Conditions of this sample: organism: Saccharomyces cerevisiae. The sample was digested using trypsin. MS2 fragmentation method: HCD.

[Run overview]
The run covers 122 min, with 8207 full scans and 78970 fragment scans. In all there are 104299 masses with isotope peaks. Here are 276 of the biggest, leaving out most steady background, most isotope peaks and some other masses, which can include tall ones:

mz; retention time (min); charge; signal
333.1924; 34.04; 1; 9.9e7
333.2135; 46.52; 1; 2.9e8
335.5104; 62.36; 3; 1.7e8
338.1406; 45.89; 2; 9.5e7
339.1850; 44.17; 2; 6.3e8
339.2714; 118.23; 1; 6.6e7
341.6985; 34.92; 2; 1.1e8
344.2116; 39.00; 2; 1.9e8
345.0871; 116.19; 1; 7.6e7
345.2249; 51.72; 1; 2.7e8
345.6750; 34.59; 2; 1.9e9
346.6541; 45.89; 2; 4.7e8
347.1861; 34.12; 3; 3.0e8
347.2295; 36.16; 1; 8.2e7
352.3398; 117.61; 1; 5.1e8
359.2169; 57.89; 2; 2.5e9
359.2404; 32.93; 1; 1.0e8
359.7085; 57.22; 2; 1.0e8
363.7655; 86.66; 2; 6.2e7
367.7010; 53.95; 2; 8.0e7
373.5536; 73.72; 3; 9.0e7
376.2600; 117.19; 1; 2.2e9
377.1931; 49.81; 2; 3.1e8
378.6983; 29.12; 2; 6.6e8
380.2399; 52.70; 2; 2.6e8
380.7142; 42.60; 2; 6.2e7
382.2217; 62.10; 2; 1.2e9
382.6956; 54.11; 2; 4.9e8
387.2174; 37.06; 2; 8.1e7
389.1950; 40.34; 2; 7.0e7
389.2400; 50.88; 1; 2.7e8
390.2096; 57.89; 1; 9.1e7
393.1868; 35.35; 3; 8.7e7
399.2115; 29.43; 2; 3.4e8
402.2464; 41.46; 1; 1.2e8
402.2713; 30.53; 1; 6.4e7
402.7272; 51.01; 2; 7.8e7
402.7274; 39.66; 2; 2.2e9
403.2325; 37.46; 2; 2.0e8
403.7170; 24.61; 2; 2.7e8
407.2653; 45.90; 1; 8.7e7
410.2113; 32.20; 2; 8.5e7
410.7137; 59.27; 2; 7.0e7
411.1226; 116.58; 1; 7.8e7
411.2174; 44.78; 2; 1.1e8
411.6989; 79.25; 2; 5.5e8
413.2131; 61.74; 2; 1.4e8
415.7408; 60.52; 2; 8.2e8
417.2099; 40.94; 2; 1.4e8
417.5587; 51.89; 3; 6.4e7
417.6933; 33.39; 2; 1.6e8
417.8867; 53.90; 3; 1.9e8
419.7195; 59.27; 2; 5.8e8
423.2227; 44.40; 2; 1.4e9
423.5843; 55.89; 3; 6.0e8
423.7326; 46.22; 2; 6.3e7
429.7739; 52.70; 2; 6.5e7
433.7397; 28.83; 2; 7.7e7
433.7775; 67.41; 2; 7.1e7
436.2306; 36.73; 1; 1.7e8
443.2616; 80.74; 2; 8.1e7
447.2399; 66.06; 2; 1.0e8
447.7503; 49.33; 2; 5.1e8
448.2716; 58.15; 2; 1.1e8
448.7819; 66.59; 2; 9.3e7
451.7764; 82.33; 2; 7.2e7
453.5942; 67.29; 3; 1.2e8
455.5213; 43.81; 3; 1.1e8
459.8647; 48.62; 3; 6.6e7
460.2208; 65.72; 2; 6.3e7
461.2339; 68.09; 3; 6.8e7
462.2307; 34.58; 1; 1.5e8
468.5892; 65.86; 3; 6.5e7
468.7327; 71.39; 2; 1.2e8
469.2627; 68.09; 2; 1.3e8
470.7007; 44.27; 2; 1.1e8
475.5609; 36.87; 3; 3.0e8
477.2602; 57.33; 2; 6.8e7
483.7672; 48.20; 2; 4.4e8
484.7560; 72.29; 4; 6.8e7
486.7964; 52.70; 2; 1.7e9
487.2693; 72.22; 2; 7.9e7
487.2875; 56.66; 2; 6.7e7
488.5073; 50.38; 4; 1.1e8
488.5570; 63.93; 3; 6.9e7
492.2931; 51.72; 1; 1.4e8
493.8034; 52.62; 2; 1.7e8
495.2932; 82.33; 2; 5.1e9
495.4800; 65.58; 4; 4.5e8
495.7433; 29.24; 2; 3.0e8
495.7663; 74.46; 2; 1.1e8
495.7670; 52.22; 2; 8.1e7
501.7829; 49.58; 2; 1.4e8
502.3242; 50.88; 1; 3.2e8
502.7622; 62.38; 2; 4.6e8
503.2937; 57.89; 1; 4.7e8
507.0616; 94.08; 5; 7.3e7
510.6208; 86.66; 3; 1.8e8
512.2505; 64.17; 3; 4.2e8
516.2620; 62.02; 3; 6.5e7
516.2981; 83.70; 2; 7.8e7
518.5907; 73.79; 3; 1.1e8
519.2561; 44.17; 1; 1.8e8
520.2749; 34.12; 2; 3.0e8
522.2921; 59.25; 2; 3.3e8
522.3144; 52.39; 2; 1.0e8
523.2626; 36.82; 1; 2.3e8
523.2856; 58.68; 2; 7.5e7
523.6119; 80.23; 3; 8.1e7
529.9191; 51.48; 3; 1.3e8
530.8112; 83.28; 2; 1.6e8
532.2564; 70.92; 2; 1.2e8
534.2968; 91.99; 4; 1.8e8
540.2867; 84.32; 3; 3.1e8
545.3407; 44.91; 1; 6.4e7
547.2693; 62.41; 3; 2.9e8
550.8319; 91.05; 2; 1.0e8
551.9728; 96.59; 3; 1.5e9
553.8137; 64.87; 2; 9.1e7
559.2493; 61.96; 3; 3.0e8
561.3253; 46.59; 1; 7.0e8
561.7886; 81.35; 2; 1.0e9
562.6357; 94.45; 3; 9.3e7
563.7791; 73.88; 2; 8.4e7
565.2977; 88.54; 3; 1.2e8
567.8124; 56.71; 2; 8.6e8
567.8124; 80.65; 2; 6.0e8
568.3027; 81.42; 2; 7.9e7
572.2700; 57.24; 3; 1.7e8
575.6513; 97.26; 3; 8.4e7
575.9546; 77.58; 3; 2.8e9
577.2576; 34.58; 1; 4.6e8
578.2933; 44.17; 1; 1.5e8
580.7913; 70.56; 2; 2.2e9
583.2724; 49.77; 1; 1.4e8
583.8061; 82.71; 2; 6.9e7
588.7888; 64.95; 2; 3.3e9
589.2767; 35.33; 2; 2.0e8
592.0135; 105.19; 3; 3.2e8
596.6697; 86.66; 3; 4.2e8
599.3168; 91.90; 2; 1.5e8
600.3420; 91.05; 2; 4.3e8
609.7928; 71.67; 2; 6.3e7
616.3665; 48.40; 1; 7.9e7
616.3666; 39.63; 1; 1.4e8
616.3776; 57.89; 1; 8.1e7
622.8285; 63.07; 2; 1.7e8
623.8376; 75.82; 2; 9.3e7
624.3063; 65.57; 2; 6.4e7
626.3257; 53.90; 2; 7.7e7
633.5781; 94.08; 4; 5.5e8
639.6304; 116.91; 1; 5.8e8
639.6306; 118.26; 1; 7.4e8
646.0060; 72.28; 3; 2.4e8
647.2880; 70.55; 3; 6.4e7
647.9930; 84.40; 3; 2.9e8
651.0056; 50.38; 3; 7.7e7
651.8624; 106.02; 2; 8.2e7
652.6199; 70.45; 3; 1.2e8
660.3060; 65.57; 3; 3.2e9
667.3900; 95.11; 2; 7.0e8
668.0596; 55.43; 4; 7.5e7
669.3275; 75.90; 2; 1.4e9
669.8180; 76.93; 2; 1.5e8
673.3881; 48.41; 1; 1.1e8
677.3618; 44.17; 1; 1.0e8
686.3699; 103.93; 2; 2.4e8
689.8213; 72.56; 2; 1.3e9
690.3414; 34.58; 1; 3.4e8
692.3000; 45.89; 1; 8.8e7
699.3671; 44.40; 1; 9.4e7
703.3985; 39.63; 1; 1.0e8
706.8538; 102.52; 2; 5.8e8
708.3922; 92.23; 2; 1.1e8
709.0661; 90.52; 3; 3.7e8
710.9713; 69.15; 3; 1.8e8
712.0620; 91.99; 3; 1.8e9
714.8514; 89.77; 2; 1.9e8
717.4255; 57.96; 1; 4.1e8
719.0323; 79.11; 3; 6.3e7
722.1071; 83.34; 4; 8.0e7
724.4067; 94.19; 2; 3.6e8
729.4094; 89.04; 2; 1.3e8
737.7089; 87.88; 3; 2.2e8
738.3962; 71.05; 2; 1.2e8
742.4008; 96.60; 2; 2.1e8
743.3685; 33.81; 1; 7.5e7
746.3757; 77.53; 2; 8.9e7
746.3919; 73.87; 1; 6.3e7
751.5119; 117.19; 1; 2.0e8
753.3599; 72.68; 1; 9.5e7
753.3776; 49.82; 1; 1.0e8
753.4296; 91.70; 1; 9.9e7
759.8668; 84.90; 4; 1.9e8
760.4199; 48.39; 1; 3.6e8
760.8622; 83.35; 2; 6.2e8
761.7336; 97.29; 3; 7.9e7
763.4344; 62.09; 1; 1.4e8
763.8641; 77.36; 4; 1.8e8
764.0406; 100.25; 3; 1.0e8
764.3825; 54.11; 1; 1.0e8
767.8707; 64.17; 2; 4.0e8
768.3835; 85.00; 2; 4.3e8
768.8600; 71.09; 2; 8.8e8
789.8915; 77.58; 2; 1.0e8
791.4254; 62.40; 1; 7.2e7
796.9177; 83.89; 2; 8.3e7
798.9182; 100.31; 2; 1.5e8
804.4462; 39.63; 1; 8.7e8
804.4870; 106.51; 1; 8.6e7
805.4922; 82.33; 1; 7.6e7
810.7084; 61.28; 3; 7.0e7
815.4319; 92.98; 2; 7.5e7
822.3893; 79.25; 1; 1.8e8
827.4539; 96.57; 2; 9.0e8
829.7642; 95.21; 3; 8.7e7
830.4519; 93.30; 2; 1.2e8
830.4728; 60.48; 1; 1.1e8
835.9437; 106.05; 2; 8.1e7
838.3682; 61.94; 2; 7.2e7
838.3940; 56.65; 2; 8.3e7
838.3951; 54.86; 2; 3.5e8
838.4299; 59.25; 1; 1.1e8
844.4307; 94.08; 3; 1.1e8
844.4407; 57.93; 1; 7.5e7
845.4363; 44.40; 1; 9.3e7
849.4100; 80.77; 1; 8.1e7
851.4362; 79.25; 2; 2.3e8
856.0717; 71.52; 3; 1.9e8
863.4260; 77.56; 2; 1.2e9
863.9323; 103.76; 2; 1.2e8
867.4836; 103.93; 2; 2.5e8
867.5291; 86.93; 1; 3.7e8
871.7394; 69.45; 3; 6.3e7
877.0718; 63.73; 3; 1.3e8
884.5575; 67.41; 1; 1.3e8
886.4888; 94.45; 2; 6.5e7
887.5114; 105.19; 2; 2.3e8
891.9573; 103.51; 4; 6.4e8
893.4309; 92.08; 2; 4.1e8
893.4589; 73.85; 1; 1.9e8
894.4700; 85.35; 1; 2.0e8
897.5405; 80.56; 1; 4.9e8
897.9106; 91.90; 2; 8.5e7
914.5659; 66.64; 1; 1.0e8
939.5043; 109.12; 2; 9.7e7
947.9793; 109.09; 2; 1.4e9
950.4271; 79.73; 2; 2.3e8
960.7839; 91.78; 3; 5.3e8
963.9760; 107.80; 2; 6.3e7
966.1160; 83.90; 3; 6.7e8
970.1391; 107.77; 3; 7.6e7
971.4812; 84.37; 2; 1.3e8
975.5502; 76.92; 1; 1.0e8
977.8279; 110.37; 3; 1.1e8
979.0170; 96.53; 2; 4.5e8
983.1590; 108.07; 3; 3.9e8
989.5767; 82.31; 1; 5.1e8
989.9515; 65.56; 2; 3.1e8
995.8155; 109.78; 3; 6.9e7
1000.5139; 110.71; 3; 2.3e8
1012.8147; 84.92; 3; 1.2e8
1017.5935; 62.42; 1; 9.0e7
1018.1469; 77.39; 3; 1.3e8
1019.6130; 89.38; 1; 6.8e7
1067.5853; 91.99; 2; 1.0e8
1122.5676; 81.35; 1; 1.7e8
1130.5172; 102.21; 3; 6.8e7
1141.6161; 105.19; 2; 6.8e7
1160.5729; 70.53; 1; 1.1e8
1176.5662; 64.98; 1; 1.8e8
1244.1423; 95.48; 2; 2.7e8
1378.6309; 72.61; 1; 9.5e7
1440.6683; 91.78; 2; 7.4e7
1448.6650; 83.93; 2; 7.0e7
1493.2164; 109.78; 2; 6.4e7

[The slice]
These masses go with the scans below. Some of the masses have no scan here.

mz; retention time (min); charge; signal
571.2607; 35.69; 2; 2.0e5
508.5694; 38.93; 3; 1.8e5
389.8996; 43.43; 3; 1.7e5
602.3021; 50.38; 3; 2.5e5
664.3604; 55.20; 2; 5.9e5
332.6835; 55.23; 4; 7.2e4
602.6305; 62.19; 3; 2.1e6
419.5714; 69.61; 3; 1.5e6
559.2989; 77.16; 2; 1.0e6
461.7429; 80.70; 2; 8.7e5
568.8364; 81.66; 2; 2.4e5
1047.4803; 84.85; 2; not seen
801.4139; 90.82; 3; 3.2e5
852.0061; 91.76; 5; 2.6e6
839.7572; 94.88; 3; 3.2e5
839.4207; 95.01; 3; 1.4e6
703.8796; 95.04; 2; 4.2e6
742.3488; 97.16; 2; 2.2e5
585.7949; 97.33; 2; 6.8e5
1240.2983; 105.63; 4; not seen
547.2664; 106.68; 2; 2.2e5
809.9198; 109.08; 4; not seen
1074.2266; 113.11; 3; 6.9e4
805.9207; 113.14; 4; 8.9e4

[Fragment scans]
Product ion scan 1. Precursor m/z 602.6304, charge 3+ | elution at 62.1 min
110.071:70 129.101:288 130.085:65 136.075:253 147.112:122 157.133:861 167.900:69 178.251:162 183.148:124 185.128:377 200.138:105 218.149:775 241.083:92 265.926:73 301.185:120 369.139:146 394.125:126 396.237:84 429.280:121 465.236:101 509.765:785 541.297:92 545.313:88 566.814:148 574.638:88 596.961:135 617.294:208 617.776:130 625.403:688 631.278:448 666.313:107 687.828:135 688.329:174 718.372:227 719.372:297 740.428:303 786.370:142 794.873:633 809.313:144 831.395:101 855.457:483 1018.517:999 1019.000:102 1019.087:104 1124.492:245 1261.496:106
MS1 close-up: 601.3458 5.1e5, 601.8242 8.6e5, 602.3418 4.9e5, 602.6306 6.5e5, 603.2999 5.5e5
Peak annotations: 147.112 -> y(1), 218.149 -> y(2), 541.297 -> y(9)(2+), 719.372 -> y(12)(2+), 241.083 -> b(2), 369.139 -> b(3), 1124.492 -> b(9), 631.278 -> b(10)(2+), 687.828 -> b(11)(2+), 794.873 -> b(13)(2+), 129.101 -> y(1)-H2O, 130.085 -> y(1)-NH3, 200.138 -> y(2)-H2O, 596.961 -> prec-NH3(3+), 110.071 -> imm. H, 688.329 -> b(11)(2+) M+1
Possible peptides:
* [Gln->pyro-Glu]-QEQDQIRNEHIVDAK (99%)

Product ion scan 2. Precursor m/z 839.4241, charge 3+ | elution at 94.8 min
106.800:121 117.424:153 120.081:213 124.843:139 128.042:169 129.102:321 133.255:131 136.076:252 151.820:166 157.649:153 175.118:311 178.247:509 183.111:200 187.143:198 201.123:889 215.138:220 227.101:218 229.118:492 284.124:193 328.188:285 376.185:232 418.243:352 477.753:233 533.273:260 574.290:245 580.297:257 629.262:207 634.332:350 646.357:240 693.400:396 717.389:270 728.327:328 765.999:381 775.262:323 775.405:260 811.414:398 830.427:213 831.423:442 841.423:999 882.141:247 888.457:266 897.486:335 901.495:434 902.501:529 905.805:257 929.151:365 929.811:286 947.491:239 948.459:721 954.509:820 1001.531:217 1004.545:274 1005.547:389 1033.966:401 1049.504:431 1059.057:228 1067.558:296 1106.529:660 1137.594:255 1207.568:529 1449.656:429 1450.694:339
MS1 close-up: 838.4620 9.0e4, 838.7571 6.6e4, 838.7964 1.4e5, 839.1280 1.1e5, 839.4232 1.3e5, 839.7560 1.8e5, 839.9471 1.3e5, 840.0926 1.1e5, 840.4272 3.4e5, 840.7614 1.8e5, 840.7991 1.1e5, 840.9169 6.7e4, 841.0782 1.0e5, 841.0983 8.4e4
Peak annotations: 175.118 -> y(1), 418.243 -> y(4), 533.273 -> y(5), 646.357 -> y(6), 717.389 -> y(7), 948.459 -> y(9), 1049.504 -> y(10), 1106.529 -> y(11), 1207.568 -> y(12), 1449.656 -> y(16), 629.262 -> b(5), 728.327 -> b(6), 841.423 -> b(7), 954.509 -> b(8), 477.753 -> b(8)(2+), 328.188 -> internal DVL, 120.081 -> imm. F
Possible peptides:
* THQFDVLIIGGGATGTGC[+71.0371]ALDAATR (90%)

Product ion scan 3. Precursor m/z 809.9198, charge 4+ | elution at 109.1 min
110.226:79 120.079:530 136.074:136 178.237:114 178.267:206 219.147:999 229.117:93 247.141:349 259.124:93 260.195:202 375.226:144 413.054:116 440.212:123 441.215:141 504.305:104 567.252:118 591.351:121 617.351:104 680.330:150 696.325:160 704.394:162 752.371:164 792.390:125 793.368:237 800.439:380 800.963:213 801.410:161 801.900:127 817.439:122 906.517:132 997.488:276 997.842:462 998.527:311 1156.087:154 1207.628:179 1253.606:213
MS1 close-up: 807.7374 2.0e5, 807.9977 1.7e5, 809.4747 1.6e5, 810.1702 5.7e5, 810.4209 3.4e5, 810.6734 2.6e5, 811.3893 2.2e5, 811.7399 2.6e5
Peak annotations: 260.195 -> y(2), 375.226 -> y(3), 617.351 -> y(5), 704.394 -> y(6), 1253.606 -> y(11), 752.371 -> y(13)(2+), 1156.087 -> y(20)(2+), 247.141 -> b(2), 997.488 -> b(10), 800.439 -> y(7)-NH3, 801.900 -> b(15)-H2O(2+), 219.147 -> a(2), 229.117 -> internal DL, 120.079 -> imm. F, 136.074 -> imm. Y
Possible peptides:
* FVLSN[Deamidated]GHAVALLYSM[Oxidation]LHLTGYDLSIEDLK (65%)

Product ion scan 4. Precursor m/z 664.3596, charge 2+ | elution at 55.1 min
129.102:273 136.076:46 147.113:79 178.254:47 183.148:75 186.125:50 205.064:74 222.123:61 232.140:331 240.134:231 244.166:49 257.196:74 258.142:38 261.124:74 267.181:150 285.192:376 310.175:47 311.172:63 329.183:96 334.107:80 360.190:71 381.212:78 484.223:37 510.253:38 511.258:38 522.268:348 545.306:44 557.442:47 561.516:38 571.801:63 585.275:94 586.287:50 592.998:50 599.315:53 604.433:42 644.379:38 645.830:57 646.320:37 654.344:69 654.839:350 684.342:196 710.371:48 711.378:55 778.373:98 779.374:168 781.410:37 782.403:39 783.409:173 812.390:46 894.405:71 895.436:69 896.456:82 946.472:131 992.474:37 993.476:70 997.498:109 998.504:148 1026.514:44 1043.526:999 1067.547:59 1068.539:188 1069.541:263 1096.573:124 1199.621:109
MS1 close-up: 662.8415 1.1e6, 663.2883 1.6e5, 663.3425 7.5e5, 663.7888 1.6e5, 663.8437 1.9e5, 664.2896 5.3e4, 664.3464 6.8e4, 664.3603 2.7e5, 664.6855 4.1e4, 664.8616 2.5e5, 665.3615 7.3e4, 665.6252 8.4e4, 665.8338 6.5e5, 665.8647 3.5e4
Peak annotations: 232.140 -> y(2), 484.223 -> y(4), 585.275 -> y(5), 684.342 -> y(6), 783.409 -> y(7), 946.472 -> y(8), 1043.526 -> y(9), 522.268 -> y(9)(2+), 571.801 -> y(10)(2+), 1199.621 -> y(11), 186.125 -> b(2), 285.192 -> b(3), 545.306 -> b(5), 644.379 -> b(6), 1096.573 -> b(10), 267.181 -> b(3)-H2O, 257.196 -> a(3), 261.124 -> internal PY, 360.190 -> internal VPY, 136.076 -> imm. Y
Possible peptides:
* KGVPYVVTHDGR (99%)
Further peaks fit a co-eluting peptide: EKATNASLEAYK/2 at m/z 662.84, with 147.113 -> y(1), 258.142 -> b(2), 310.175 -> y(2), 329.183 -> b(3), 381.212 -> y(3), 510.253 -> y(4), 710.371 -> y(6), 781.410 -> y(7)

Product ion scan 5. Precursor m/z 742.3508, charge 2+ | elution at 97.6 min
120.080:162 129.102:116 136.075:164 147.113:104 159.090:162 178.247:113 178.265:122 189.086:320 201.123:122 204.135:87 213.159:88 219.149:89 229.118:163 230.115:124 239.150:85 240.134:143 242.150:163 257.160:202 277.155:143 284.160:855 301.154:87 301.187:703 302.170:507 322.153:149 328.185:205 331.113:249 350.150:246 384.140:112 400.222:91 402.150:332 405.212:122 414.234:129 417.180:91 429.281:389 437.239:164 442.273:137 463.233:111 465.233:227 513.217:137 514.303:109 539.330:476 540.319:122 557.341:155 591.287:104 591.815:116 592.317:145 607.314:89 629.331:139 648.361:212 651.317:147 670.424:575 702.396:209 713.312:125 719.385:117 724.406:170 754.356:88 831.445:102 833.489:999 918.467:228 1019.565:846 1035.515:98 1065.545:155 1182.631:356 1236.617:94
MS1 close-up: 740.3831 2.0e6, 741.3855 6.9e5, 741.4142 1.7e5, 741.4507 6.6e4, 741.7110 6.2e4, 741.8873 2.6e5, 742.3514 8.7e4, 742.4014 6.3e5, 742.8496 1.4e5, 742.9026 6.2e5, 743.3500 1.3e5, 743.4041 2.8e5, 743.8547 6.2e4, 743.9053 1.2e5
Peak annotations: no assignments
Possible peptides: unassigned

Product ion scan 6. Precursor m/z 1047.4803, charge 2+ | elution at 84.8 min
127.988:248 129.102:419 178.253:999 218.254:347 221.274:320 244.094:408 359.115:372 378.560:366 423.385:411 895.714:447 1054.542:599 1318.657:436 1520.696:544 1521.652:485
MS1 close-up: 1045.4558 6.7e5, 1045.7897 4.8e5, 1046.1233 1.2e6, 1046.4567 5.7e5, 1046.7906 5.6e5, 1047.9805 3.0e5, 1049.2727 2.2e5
Peak annotations: 1054.542 -> y(10), 1318.657 -> y(12), 1520.696 -> y(14), 244.094 -> b(2), 359.115 -> b(3), 129.102 -> y(1)-H2O
Possible peptides:
* DQDSKDSTYSMSSTLSLTK (90%)

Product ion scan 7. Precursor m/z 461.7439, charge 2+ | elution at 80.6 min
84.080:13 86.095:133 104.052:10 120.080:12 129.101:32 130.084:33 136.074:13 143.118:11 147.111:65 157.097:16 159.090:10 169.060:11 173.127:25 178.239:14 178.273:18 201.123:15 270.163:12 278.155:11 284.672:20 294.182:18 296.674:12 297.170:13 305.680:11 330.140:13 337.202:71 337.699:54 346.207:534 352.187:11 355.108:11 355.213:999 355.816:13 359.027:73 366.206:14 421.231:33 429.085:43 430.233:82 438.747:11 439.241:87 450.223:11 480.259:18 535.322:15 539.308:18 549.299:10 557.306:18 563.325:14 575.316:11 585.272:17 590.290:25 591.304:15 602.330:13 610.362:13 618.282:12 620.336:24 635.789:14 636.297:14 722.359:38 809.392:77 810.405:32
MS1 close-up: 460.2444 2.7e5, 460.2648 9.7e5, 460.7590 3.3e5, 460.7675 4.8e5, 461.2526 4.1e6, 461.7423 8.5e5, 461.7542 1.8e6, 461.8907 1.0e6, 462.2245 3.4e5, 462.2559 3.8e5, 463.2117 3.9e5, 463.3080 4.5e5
Peak annotations: 147.111 -> y(1), 294.182 -> y(2), 480.259 -> y(3), 722.359 -> y(6), 809.392 -> y(7), 201.123 -> b(2), 129.101 -> y(1)-H2O, 130.084 -> y(1)-NH3, 173.127 -> a(2), 84.080 -> imm. K-NH3, 86.095 -> imm. L/I, 120.080 -> imm. F, 159.090 -> imm. W
Possible peptides:
* ISGGQWFK (75%)

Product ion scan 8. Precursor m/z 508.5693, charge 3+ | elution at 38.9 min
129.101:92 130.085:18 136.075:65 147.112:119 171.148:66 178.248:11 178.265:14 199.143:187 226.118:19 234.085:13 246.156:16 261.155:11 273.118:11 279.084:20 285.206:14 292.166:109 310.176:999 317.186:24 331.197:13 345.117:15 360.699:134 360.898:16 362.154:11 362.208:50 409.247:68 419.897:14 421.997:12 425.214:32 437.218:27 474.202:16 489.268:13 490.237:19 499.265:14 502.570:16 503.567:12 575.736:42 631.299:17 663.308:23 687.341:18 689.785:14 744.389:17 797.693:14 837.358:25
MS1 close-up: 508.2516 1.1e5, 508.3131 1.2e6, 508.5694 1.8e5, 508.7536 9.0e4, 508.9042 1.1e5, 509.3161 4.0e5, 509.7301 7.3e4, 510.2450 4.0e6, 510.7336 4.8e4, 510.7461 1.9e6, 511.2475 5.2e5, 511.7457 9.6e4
Peak annotations: 147.112 -> y(1), 261.155 -> y(2), 489.268 -> y(4), 663.308 -> y(5), 837.358 -> y(6), 285.206 -> b(2), 687.341 -> b(6), 575.736 -> b(9)(2+), 129.101 -> y(1)-H2O, 130.085 -> y(1)-NH3, 502.570 -> prec-H2O(3+)
Possible peptides:
* RKSEGEC[+71.0371]C[+71.0371]DLNK (90%)

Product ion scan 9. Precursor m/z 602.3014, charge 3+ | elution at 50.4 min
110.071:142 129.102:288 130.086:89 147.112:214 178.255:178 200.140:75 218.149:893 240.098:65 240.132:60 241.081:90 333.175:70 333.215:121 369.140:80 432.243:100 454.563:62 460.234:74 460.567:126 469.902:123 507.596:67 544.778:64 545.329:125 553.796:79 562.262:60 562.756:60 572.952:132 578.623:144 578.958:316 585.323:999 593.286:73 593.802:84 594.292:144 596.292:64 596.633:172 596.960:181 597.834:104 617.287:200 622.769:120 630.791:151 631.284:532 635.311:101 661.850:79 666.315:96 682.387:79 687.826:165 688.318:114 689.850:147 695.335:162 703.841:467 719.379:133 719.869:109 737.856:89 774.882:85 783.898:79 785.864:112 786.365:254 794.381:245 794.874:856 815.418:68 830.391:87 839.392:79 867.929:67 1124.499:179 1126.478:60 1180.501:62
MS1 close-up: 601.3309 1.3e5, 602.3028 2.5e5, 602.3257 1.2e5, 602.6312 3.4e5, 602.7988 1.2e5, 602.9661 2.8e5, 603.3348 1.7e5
Relative to scan 1, the neutral mass is about 0.99 Da lighter. The peaks in common include scan 1's y(1) and y(2). Moved by the same mass, divided by the ion's charge: scan 1's b(10)(2+) to 630.791, b(13)(2+) to 794.381.
Peak annotations: 147.112 -> y(1), 218.149 -> y(2), 333.175 -> y(3), 432.243 -> y(4), 545.329 -> y(5), 682.387 -> y(6), 597.834 -> y(10)(2+), 661.850 -> y(11)(2+), 562.262 -> b(9)(2+), 630.791 -> b(10)(2+), 794.381 -> b(13)(2+), 129.102 -> y(1)-H2O, 130.086 -> y(1)-NH3, 200.140 -> y(2)-H2O, 240.098 -> b(2)-H2O, 241.081 -> b(2)-NH3, 369.140 -> b(3)-NH3, 785.864 -> b(13)-NH3(2+), 596.292 -> prec-H2O(3+), 596.633 -> prec-NH3(3+), 110.071 -> imm. H
Possible peptides:
* QEQD[Dehydrated]QIRNEHIVDAK (70%)
* QE[Dehydrated]QDQIRNEHIVDAK (15%)
The peaks do not settle the modification site.

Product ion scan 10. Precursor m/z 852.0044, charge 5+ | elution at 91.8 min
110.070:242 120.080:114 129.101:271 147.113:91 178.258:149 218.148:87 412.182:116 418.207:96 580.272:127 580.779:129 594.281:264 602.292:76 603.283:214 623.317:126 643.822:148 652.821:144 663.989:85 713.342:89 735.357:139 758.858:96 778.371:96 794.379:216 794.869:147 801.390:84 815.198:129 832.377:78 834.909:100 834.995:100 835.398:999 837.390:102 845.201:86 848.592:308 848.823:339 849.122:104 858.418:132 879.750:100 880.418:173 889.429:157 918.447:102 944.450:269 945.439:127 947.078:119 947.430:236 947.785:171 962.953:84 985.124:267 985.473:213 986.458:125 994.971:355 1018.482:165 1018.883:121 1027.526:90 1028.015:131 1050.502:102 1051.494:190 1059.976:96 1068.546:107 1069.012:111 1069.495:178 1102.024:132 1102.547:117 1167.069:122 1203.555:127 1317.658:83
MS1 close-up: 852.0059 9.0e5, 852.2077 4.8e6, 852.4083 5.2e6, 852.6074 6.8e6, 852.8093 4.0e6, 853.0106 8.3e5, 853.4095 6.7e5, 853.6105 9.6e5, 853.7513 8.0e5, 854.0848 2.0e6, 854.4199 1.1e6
Peak annotations: 147.113 -> y(1), 218.148 -> y(2), 623.317 -> y(5), 835.398 -> y(7), 418.207 -> y(7)(2+), 1203.555 -> y(11), 758.858 -> y(14)(2+), 794.379 -> y(15)(2+), 858.418 -> y(16)(2+), 944.450 -> y(18)(2+), 994.971 -> y(19)(2+), 1051.494 -> y(20)(2+), 1102.024 -> y(21)(2+), 879.750 -> y(25)(3+), 603.283 -> b(10)(2+), 652.821 -> b(11)(2+), 889.429 -> b(16)(2+), 962.953 -> b(17)(2+), 1018.482 -> b(28)(3+), 129.101 -> y(1)-H2O, 986.458 -> y(19)-NH3(2+), 412.182 -> b(4)-H2O, 1050.502 -> b(9)-H2O, 594.281 -> b(10)-H2O(2+), 643.822 -> b(11)-H2O(2+), 801.390 -> b(14)-H2O(2+), 880.418 -> b(16)-H2O(2+), 1069.012 -> b(19)-H2O(2+), 1069.495 -> b(19)-NH3(2+), 848.592 -> prec-NH3(5+), 110.070 -> imm. H, 120.080 -> imm. F
Possible peptides:
* EGKDTYVQFHVLSDTGFETLTGDKAAELSGSHPDYNQAK (90%)

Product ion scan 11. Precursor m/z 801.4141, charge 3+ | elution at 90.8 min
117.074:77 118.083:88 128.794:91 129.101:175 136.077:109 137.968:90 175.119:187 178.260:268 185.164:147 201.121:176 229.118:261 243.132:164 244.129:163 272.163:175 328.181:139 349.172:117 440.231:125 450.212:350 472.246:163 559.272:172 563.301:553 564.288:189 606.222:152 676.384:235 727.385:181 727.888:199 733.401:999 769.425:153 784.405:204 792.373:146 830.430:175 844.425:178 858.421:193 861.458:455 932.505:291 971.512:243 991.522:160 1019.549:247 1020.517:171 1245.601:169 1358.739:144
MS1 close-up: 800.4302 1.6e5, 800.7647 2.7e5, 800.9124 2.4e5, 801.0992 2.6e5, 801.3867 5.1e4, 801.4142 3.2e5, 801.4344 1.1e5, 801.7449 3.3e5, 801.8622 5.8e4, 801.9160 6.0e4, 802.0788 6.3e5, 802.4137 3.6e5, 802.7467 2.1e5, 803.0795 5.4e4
Peak annotations: 175.119 -> y(1), 349.172 -> y(2), 450.212 -> y(3), 563.301 -> y(4), 676.384 -> y(5), 733.401 -> y(6), 861.458 -> y(7), 932.505 -> y(8), 1019.549 -> y(9), 272.163 -> b(3), 472.246 -> b(5), 858.421 -> b(8), 971.512 -> b(9), 844.425 -> y(7)-NH3, 830.430 -> a(8)
Possible peptides:
* SALEAEKELLNGQSAQGIITC[+71.0371]R (90%)

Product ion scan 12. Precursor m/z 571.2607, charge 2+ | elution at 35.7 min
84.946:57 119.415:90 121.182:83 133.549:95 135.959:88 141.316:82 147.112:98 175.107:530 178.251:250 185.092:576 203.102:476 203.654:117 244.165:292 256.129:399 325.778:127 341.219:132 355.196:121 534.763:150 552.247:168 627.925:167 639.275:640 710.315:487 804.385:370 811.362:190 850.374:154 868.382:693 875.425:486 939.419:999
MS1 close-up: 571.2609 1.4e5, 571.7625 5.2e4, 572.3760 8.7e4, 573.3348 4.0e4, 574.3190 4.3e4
Peak annotations: 552.247 -> y(4), 639.275 -> y(5), 710.315 -> y(6), 811.362 -> y(7), 868.382 -> y(8), 939.419 -> y(9), 203.102 -> b(2), 804.385 -> y(8)-CH4SO, 850.374 -> y(8)-H2O, 875.425 -> y(9)-CH4SO, 185.092 -> b(2)-H2O, 256.129 -> b(3)-H2O, 175.107 -> a(2)
Possible peptides:
* TTAGTASEM[Oxidation]TR (99%)

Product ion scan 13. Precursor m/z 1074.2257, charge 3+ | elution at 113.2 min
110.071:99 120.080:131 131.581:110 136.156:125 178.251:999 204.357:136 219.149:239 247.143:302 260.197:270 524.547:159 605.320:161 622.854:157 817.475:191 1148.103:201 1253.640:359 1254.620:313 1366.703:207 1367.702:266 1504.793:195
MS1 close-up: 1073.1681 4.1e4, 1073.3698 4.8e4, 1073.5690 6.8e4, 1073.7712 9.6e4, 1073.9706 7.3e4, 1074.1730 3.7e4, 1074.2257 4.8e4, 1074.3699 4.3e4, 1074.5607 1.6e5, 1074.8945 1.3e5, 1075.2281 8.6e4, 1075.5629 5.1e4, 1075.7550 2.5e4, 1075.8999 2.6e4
Peak annotations: 260.197 -> y(2), 817.475 -> y(7), 1253.640 -> y(11), 1366.703 -> y(12), 1148.103 -> y(20)(2+), 247.143 -> b(2), 219.149 -> a(2), 110.071 -> imm. H, 120.080 -> imm. F, 1367.702 -> y(12) M+1
Possible peptides:
* FVLSN[Deamidated]GHAVALLYSMLHLTGYDLSIEDLK (60%)

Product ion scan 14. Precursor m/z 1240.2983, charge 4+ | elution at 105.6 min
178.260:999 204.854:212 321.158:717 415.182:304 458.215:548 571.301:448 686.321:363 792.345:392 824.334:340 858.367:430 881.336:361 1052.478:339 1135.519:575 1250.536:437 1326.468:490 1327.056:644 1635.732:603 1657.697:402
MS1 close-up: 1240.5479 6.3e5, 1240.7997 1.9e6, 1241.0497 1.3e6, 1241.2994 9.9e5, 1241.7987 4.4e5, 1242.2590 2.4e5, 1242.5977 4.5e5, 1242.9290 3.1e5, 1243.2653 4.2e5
Peak annotations: no assignments
Possible peptides: no peptide assigned

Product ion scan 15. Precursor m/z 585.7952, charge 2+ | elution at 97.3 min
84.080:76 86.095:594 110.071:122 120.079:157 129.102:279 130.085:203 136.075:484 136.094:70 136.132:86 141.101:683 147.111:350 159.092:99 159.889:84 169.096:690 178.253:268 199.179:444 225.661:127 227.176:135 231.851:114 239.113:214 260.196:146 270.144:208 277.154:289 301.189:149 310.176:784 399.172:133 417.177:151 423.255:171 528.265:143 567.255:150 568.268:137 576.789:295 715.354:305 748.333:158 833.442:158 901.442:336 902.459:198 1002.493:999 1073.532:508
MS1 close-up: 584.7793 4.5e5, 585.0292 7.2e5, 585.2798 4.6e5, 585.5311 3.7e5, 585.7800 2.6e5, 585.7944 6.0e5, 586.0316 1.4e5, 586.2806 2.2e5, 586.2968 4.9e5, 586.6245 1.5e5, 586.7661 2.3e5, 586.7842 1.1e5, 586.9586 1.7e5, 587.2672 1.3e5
Peak annotations: 147.111 -> y(1), 310.176 -> y(2), 423.255 -> y(3), 715.354 -> y(5), 901.442 -> y(6), 1002.493 -> y(7), 1073.532 -> y(8), 169.096 -> b(2), 270.144 -> b(3), 748.333 -> b(6), 129.102 -> y(1)-H2O, 130.085 -> y(1)-NH3, 528.265 -> y(8)-H2O(2+), 567.255 -> b(5)-H2O, 141.101 -> a(2), 576.789 -> prec-H2O(2+), 277.154 -> internal YL, 417.177 -> internal TWE, 84.080 -> imm. K-NH3, 86.095 -> imm. L/I, 136.075 -> imm. Y, 159.092 -> imm. W
Possible peptides:
* PATWEYLYK (99%)

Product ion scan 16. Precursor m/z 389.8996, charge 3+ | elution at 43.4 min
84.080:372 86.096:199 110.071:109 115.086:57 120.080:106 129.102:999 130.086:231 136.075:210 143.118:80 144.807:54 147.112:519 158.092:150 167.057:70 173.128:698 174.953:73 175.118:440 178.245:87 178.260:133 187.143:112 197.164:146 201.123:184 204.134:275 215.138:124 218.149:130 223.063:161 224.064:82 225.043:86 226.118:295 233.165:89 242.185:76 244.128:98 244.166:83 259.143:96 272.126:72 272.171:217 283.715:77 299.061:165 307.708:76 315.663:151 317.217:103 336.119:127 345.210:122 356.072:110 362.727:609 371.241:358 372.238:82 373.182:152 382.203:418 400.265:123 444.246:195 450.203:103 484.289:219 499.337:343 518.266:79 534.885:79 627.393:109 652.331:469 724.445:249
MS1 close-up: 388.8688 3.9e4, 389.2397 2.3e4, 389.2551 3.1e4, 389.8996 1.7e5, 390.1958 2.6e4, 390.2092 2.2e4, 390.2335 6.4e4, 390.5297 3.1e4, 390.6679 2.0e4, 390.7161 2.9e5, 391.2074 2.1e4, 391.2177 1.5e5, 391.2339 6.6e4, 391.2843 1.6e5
Peak annotations: 175.118 -> y(1), 272.171 -> y(2), 400.265 -> y(3), 499.337 -> y(4), 627.393 -> y(5), 724.445 -> y(6), 362.727 -> y(6)(2+), 484.289 -> y(8)(2+), 201.123 -> b(2), 444.246 -> b(4), 158.092 -> y(1)-NH3, 652.331 -> b(6)-NH3, 173.128 -> a(2), 84.080 -> imm. K-NH3, 86.096 -> imm. L/I
Possible peptides:
* SLKDPQVKPR (99%)

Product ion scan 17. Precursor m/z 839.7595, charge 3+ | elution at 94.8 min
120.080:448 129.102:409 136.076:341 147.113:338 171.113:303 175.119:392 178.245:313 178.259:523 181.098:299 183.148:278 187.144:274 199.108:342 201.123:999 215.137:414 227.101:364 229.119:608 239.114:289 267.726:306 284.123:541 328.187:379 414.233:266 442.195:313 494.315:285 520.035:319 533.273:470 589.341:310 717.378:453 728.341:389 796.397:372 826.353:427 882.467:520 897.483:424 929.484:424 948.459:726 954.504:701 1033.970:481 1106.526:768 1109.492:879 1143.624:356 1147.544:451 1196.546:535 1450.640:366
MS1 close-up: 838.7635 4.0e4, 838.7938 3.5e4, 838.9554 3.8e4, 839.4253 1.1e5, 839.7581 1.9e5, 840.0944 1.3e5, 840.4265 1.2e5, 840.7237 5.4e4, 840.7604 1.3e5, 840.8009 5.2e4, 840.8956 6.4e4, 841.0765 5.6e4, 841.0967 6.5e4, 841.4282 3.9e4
Peak annotations: 175.119 -> y(1), 533.273 -> y(5), 948.459 -> y(9), 1106.526 -> y(11), 239.114 -> b(2), 728.341 -> b(6), 954.504 -> b(8), 328.187 -> internal DVL, 120.080 -> imm. F
Possible peptides:
* THQFDVLIIGGGATGTGC[+71.0371]ALDAATR selected as M+1 (90%)

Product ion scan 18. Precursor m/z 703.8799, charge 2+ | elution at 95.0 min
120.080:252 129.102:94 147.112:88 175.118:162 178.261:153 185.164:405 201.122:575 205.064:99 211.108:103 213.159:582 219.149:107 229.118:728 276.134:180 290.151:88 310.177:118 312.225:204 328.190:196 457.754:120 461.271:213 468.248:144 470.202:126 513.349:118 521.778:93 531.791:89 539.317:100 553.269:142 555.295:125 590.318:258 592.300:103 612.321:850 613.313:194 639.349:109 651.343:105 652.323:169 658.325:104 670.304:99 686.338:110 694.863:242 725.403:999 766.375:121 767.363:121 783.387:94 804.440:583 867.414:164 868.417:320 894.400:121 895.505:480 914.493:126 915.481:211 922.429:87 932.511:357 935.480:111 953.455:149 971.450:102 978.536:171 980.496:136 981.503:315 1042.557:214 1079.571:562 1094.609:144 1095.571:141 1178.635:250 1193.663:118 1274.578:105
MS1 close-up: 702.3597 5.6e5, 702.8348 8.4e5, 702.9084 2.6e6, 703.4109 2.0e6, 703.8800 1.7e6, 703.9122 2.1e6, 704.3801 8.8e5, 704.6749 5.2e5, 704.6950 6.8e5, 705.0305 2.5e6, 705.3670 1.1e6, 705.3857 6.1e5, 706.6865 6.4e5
Peak annotations: 147.112 -> y(1), 461.271 -> y(4), 590.318 -> y(5), 804.440 -> y(7), 932.511 -> y(8), 1079.571 -> y(9), 1178.635 -> y(10), 639.349 -> y(11)(2+), 229.118 -> b(2), 328.190 -> b(3), 129.102 -> y(1)-H2O, 914.493 -> y(8)-H2O, 915.481 -> y(8)-NH3, 457.754 -> y(8)-H2O(2+), 211.108 -> b(2)-H2O, 310.177 -> b(3)-H2O, 686.338 -> b(6)-H2O, 201.122 -> a(2), 694.863 -> prec-H2O(2+), 120.080 -> imm. F
Possible peptides:
* EVVFQTLESNLK (99%)

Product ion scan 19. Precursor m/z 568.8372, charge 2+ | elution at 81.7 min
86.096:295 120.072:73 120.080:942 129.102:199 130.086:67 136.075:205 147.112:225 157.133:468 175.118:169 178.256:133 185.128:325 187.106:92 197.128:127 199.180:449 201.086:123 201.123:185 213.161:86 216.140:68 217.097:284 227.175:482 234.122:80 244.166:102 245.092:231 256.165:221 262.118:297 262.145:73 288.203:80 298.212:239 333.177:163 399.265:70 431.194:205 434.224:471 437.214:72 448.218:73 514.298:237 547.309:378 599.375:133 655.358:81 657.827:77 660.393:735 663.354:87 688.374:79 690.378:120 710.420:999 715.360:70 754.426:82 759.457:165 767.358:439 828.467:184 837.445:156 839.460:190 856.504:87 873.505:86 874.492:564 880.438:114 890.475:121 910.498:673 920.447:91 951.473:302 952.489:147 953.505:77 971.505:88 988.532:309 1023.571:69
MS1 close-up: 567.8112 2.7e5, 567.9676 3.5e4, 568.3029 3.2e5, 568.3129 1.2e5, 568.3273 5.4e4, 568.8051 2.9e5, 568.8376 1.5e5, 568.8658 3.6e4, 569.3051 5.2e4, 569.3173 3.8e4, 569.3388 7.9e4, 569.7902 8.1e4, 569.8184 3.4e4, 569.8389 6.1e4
Peak annotations: 175.118 -> y(1), 288.203 -> y(2), 514.298 -> y(4), 710.420 -> y(6), 839.460 -> y(7), 910.498 -> y(8), 227.175 -> b(2), 298.212 -> b(3), 199.180 -> a(2), 86.096 -> imm. L/I
Possible peptides:
* LLAEPVPEIR (99%)

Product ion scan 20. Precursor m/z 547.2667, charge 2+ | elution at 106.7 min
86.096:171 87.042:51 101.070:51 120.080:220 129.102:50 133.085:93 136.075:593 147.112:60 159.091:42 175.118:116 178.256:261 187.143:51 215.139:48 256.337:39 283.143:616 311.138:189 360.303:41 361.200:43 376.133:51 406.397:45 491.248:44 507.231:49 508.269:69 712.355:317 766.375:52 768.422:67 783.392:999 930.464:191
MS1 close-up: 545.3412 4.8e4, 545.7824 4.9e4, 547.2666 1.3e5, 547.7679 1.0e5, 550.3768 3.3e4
Peak annotations: 175.118 -> y(1), 361.200 -> y(2), 508.269 -> y(3), 712.355 -> y(5), 783.392 -> y(6), 930.464 -> y(7), 311.138 -> b(2), 491.248 -> y(3)-NH3, 766.375 -> y(6)-NH3, 283.143 -> a(2), 120.080 -> imm. F, 136.075 -> imm. Y, 159.091 -> imm. W
Possible peptides:
* YFAGFFWR (99%)

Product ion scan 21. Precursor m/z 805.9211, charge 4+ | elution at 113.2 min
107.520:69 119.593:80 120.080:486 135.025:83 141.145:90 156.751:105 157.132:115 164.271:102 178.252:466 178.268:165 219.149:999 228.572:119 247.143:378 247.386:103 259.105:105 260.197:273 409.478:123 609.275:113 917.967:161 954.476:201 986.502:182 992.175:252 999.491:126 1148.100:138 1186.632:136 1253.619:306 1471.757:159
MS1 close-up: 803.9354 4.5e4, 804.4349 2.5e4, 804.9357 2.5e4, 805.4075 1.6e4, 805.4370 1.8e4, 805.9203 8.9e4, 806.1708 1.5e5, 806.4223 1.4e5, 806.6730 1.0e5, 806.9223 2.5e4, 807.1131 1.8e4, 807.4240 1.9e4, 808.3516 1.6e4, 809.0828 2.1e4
Peak annotations: 260.197 -> y(2), 1253.619 -> y(11), 917.967 -> y(16)(2+), 999.491 -> y(17)(2+), 1148.100 -> y(20)(2+), 954.476 -> y(26)(3+), 992.175 -> y(27)(3+), 247.143 -> b(2), 219.149 -> a(2), 120.080 -> imm. F
Possible peptides:
* FVLSN[Deamidated]GHAVALLYSMLHLTGYDLSIEDLK (90%)

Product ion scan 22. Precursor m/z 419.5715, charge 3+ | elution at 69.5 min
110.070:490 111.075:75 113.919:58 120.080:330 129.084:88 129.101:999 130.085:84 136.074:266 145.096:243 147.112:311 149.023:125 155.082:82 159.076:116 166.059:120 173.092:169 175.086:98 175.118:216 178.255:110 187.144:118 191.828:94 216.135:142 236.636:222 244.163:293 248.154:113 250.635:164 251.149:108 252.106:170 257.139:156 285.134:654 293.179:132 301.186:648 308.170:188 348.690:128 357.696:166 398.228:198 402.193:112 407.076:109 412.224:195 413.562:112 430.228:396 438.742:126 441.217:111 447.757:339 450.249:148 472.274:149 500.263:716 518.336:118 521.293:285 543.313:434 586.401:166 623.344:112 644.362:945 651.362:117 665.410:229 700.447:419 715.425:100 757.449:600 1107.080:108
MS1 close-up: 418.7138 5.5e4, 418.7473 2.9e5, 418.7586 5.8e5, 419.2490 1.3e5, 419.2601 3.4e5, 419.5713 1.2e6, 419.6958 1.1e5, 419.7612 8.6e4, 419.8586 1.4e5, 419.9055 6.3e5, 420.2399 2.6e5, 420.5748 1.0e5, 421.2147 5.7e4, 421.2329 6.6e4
Peak annotations: 147.112 -> y(1), 244.163 -> y(2), 301.186 -> y(3), 430.228 -> y(4), 543.313 -> y(5), 644.362 -> y(6), 757.449 -> y(7), 447.757 -> y(8)(2+), 521.293 -> y(9)(2+), 216.135 -> b(2), 500.263 -> b(4), 250.635 -> b(4)(2+), 357.696 -> b(6)(2+), 129.101 -> y(1)-H2O, 130.085 -> y(1)-NH3, 412.224 -> y(4)-H2O, 348.690 -> b(6)-H2O(2+), 413.562 -> prec-H2O(3+), 155.082 -> internal GP, 251.149 -> internal HL, 257.139 -> internal FH-CO, 285.134 -> internal FH, 110.070 -> imm. H, 120.080 -> imm. F, 111.075 -> imm. H M+1
Possible peptides:
* SKFHLTIEGPK (99%)

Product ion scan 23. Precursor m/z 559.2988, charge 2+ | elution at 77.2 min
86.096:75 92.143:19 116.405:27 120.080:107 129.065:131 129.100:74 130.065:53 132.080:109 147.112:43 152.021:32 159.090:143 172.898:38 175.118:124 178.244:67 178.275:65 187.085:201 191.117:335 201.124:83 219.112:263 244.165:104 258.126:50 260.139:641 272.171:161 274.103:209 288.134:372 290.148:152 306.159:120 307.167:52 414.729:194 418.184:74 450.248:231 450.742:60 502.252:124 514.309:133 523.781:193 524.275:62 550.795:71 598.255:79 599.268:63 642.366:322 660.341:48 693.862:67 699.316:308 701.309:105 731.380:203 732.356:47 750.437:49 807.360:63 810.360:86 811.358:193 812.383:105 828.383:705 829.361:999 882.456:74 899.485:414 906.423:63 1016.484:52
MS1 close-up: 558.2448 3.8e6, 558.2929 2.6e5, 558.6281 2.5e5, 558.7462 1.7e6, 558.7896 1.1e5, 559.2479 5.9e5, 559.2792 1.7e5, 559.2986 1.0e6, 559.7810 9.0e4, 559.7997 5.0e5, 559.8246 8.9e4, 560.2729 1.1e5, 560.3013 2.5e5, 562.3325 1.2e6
Peak annotations: 175.118 -> y(1), 272.171 -> y(2), 514.309 -> y(4), 642.366 -> y(5), 414.729 -> y(6)(2+), 899.485 -> y(7), 450.248 -> y(7)(2+), 523.781 -> y(8)(2+), 219.112 -> b(2), 290.148 -> b(3), 882.456 -> y(7)-NH3, 701.309 -> b(6)-NH3, 191.117 -> a(2), 120.080 -> imm. F, 159.090 -> imm. W
Possible peptides:
* AFAWQNKPR (99%)

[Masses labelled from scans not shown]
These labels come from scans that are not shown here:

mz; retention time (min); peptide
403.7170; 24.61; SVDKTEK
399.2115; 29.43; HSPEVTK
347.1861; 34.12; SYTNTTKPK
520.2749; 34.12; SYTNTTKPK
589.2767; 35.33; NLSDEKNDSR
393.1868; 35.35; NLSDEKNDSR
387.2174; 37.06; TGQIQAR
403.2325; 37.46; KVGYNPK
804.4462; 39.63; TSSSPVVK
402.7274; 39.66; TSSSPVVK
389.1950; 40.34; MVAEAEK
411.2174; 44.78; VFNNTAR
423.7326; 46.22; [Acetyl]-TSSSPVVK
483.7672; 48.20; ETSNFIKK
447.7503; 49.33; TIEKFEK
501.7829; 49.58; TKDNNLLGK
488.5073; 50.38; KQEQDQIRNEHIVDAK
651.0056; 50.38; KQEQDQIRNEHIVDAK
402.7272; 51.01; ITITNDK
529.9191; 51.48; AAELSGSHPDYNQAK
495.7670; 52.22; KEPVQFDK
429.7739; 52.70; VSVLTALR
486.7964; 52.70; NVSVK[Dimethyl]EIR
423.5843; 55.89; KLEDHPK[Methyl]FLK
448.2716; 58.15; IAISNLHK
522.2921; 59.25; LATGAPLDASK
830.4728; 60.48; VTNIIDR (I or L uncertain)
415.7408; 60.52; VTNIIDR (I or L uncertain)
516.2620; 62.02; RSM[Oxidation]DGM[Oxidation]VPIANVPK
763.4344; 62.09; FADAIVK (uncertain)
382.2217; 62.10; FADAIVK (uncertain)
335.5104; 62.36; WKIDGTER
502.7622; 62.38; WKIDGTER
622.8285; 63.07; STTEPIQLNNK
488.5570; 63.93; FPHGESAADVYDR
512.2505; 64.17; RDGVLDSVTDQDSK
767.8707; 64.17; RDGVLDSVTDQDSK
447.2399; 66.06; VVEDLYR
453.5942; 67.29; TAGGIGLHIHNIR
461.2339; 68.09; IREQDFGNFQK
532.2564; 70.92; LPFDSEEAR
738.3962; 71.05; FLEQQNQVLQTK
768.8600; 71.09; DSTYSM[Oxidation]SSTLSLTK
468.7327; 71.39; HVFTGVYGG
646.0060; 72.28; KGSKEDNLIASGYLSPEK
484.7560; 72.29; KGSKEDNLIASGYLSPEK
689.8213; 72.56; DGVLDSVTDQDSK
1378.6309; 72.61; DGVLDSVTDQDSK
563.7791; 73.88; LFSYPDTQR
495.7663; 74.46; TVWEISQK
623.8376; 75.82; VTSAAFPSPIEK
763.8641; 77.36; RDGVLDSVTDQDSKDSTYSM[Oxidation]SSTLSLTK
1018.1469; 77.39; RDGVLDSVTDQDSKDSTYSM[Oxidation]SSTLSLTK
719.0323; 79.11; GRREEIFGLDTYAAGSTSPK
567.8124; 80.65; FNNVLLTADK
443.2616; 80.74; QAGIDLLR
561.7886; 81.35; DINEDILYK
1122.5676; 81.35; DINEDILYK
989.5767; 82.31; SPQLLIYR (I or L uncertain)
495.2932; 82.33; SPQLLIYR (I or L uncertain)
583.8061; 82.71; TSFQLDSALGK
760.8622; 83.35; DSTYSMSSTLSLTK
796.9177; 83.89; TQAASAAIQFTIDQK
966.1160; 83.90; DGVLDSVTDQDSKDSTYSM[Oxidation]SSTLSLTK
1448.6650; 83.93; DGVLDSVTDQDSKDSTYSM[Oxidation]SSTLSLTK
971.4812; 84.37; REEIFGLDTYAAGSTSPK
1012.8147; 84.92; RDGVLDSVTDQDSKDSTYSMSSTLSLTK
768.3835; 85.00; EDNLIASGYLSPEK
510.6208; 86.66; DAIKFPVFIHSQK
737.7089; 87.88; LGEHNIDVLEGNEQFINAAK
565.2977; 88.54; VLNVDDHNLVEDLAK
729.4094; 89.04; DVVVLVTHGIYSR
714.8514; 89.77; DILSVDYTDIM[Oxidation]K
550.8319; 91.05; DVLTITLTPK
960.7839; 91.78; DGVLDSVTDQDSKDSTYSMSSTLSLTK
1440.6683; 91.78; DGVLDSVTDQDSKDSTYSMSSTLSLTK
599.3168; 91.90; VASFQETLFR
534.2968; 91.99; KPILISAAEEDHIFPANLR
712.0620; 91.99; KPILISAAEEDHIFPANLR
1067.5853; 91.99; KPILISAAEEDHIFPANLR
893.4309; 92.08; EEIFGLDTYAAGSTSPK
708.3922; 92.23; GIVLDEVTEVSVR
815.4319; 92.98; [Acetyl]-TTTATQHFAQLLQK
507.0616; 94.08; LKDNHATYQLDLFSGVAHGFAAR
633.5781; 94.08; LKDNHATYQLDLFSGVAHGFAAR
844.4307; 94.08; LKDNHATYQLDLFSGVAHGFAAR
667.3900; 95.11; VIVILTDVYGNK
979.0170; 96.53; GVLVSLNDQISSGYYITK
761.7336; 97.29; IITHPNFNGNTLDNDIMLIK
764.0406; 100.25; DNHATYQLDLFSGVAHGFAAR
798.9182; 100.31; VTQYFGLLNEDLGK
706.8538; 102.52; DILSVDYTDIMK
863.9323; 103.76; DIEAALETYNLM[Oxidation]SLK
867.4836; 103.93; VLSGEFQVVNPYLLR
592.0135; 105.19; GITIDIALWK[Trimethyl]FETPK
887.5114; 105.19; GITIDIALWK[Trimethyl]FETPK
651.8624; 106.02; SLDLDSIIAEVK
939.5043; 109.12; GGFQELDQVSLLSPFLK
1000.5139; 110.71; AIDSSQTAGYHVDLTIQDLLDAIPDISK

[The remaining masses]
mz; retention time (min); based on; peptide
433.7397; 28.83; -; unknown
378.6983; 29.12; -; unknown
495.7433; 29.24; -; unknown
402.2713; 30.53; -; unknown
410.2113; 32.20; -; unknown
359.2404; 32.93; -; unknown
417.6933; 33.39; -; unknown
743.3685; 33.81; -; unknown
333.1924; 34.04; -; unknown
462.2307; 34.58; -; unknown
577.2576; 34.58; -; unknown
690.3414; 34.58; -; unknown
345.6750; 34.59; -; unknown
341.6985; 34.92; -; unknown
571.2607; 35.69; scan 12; TTAGTASEM[Oxidation]TR
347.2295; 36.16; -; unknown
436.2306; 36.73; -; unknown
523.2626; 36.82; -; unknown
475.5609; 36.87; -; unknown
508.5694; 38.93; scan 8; RKSEGEC[+71.0371]C[+71.0371]DLNK
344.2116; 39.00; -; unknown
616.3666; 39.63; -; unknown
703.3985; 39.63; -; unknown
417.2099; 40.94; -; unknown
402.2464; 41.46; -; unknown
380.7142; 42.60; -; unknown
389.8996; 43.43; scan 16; SLKDPQVKPR
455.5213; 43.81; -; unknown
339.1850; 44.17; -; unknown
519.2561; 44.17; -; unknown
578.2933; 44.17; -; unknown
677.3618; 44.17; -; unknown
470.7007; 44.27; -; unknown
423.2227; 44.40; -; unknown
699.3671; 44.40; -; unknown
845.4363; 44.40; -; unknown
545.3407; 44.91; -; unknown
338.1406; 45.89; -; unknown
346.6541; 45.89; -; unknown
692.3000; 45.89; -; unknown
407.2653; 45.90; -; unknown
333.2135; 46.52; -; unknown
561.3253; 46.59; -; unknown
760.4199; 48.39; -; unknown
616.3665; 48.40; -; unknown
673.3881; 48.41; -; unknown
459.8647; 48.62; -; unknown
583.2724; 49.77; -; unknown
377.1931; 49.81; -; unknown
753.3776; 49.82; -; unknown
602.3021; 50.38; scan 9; QEQD[Dehydrated]QIRNEHIVDAK (site uncertain)
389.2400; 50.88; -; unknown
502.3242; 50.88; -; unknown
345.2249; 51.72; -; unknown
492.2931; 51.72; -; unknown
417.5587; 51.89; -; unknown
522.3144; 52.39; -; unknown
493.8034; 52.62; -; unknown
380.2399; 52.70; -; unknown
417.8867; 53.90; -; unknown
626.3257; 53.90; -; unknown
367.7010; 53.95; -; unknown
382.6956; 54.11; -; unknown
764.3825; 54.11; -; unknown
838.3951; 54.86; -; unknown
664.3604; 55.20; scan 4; KGVPYVVTHDGR
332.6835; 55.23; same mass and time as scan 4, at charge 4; KGVPYVVTHDGR
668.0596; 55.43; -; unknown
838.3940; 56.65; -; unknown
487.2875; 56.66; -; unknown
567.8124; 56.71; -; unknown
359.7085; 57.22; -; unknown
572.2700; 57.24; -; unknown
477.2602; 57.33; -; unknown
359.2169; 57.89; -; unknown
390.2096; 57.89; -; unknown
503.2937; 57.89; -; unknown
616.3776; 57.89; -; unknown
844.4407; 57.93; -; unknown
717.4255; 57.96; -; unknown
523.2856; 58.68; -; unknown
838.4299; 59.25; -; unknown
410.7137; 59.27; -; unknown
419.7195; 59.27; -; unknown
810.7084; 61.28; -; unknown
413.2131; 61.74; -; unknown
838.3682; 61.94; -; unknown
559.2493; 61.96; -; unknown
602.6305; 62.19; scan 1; [Gln->pyro-Glu]-QEQDQIRNEHIVDAK
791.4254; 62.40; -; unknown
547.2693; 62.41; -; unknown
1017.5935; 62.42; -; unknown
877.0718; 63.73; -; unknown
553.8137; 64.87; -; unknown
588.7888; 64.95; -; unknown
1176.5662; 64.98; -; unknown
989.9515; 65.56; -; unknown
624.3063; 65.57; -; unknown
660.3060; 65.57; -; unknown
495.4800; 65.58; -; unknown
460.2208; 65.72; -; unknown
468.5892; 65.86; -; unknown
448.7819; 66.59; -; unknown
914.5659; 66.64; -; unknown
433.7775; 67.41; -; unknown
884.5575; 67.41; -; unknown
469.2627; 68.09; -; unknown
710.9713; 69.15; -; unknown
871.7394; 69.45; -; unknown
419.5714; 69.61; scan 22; SKFHLTIEGPK
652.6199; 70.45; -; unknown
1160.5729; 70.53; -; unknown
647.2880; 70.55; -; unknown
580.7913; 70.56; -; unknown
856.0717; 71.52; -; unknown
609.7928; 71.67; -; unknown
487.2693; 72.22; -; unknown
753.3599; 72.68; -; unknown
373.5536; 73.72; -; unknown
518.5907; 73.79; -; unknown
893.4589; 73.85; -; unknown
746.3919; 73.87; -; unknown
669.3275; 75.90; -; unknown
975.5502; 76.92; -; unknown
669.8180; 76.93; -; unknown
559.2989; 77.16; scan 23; AFAWQNKPR
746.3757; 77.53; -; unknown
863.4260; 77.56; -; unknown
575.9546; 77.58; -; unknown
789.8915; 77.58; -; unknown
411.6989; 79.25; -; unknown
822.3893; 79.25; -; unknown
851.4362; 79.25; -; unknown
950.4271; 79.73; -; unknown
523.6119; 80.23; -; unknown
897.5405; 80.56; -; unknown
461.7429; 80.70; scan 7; ISGGQWFK (uncertain)
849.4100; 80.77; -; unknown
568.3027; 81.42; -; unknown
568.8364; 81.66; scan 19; LLAEPVPEIR
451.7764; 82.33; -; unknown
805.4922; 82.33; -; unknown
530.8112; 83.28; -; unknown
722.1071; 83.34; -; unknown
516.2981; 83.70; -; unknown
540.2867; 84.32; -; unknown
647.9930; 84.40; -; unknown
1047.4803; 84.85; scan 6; DQDSKDSTYSMSSTLSLTK
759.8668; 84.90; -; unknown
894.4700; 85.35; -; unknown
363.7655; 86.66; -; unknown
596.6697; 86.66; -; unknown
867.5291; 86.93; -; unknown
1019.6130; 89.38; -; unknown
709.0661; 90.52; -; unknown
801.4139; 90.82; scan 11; SALEAEKELLNGQSAQGIITC[+71.0371]R
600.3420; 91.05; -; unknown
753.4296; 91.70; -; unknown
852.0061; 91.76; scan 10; EGKDTYVQFHVLSDTGFETLTGDKAAELSGSHPDYNQAK
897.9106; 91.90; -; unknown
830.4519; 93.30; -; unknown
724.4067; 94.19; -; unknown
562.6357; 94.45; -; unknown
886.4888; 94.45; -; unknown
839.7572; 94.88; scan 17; THQFDVLIIGGGATGTGC[+71.0371]ALDAATR selected as M+1
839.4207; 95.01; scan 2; THQFDVLIIGGGATGTGC[+71.0371]ALDAATR
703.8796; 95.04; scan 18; EVVFQTLESNLK
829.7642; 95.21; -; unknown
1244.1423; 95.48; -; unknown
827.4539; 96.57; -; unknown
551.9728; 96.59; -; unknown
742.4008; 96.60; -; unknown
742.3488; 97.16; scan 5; unknown
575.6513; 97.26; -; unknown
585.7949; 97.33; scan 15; PATWEYLYK
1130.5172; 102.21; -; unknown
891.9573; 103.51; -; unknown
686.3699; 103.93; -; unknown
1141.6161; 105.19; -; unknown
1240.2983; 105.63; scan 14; unknown
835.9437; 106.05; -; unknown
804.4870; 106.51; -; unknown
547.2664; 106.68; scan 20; YFAGFFWR
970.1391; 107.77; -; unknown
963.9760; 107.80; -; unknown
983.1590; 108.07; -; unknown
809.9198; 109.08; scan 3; FVLSN[Deamidated]GHAVALLYSM[Oxidation]LHLTGYDLSIEDLK (uncertain)
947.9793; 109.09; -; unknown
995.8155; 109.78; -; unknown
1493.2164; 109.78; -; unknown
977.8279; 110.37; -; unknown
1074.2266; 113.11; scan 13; FVLSN[Deamidated]GHAVALLYSMLHLTGYDLSIEDLK (uncertain)
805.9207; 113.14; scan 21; FVLSN[Deamidated]GHAVALLYSMLHLTGYDLSIEDLK
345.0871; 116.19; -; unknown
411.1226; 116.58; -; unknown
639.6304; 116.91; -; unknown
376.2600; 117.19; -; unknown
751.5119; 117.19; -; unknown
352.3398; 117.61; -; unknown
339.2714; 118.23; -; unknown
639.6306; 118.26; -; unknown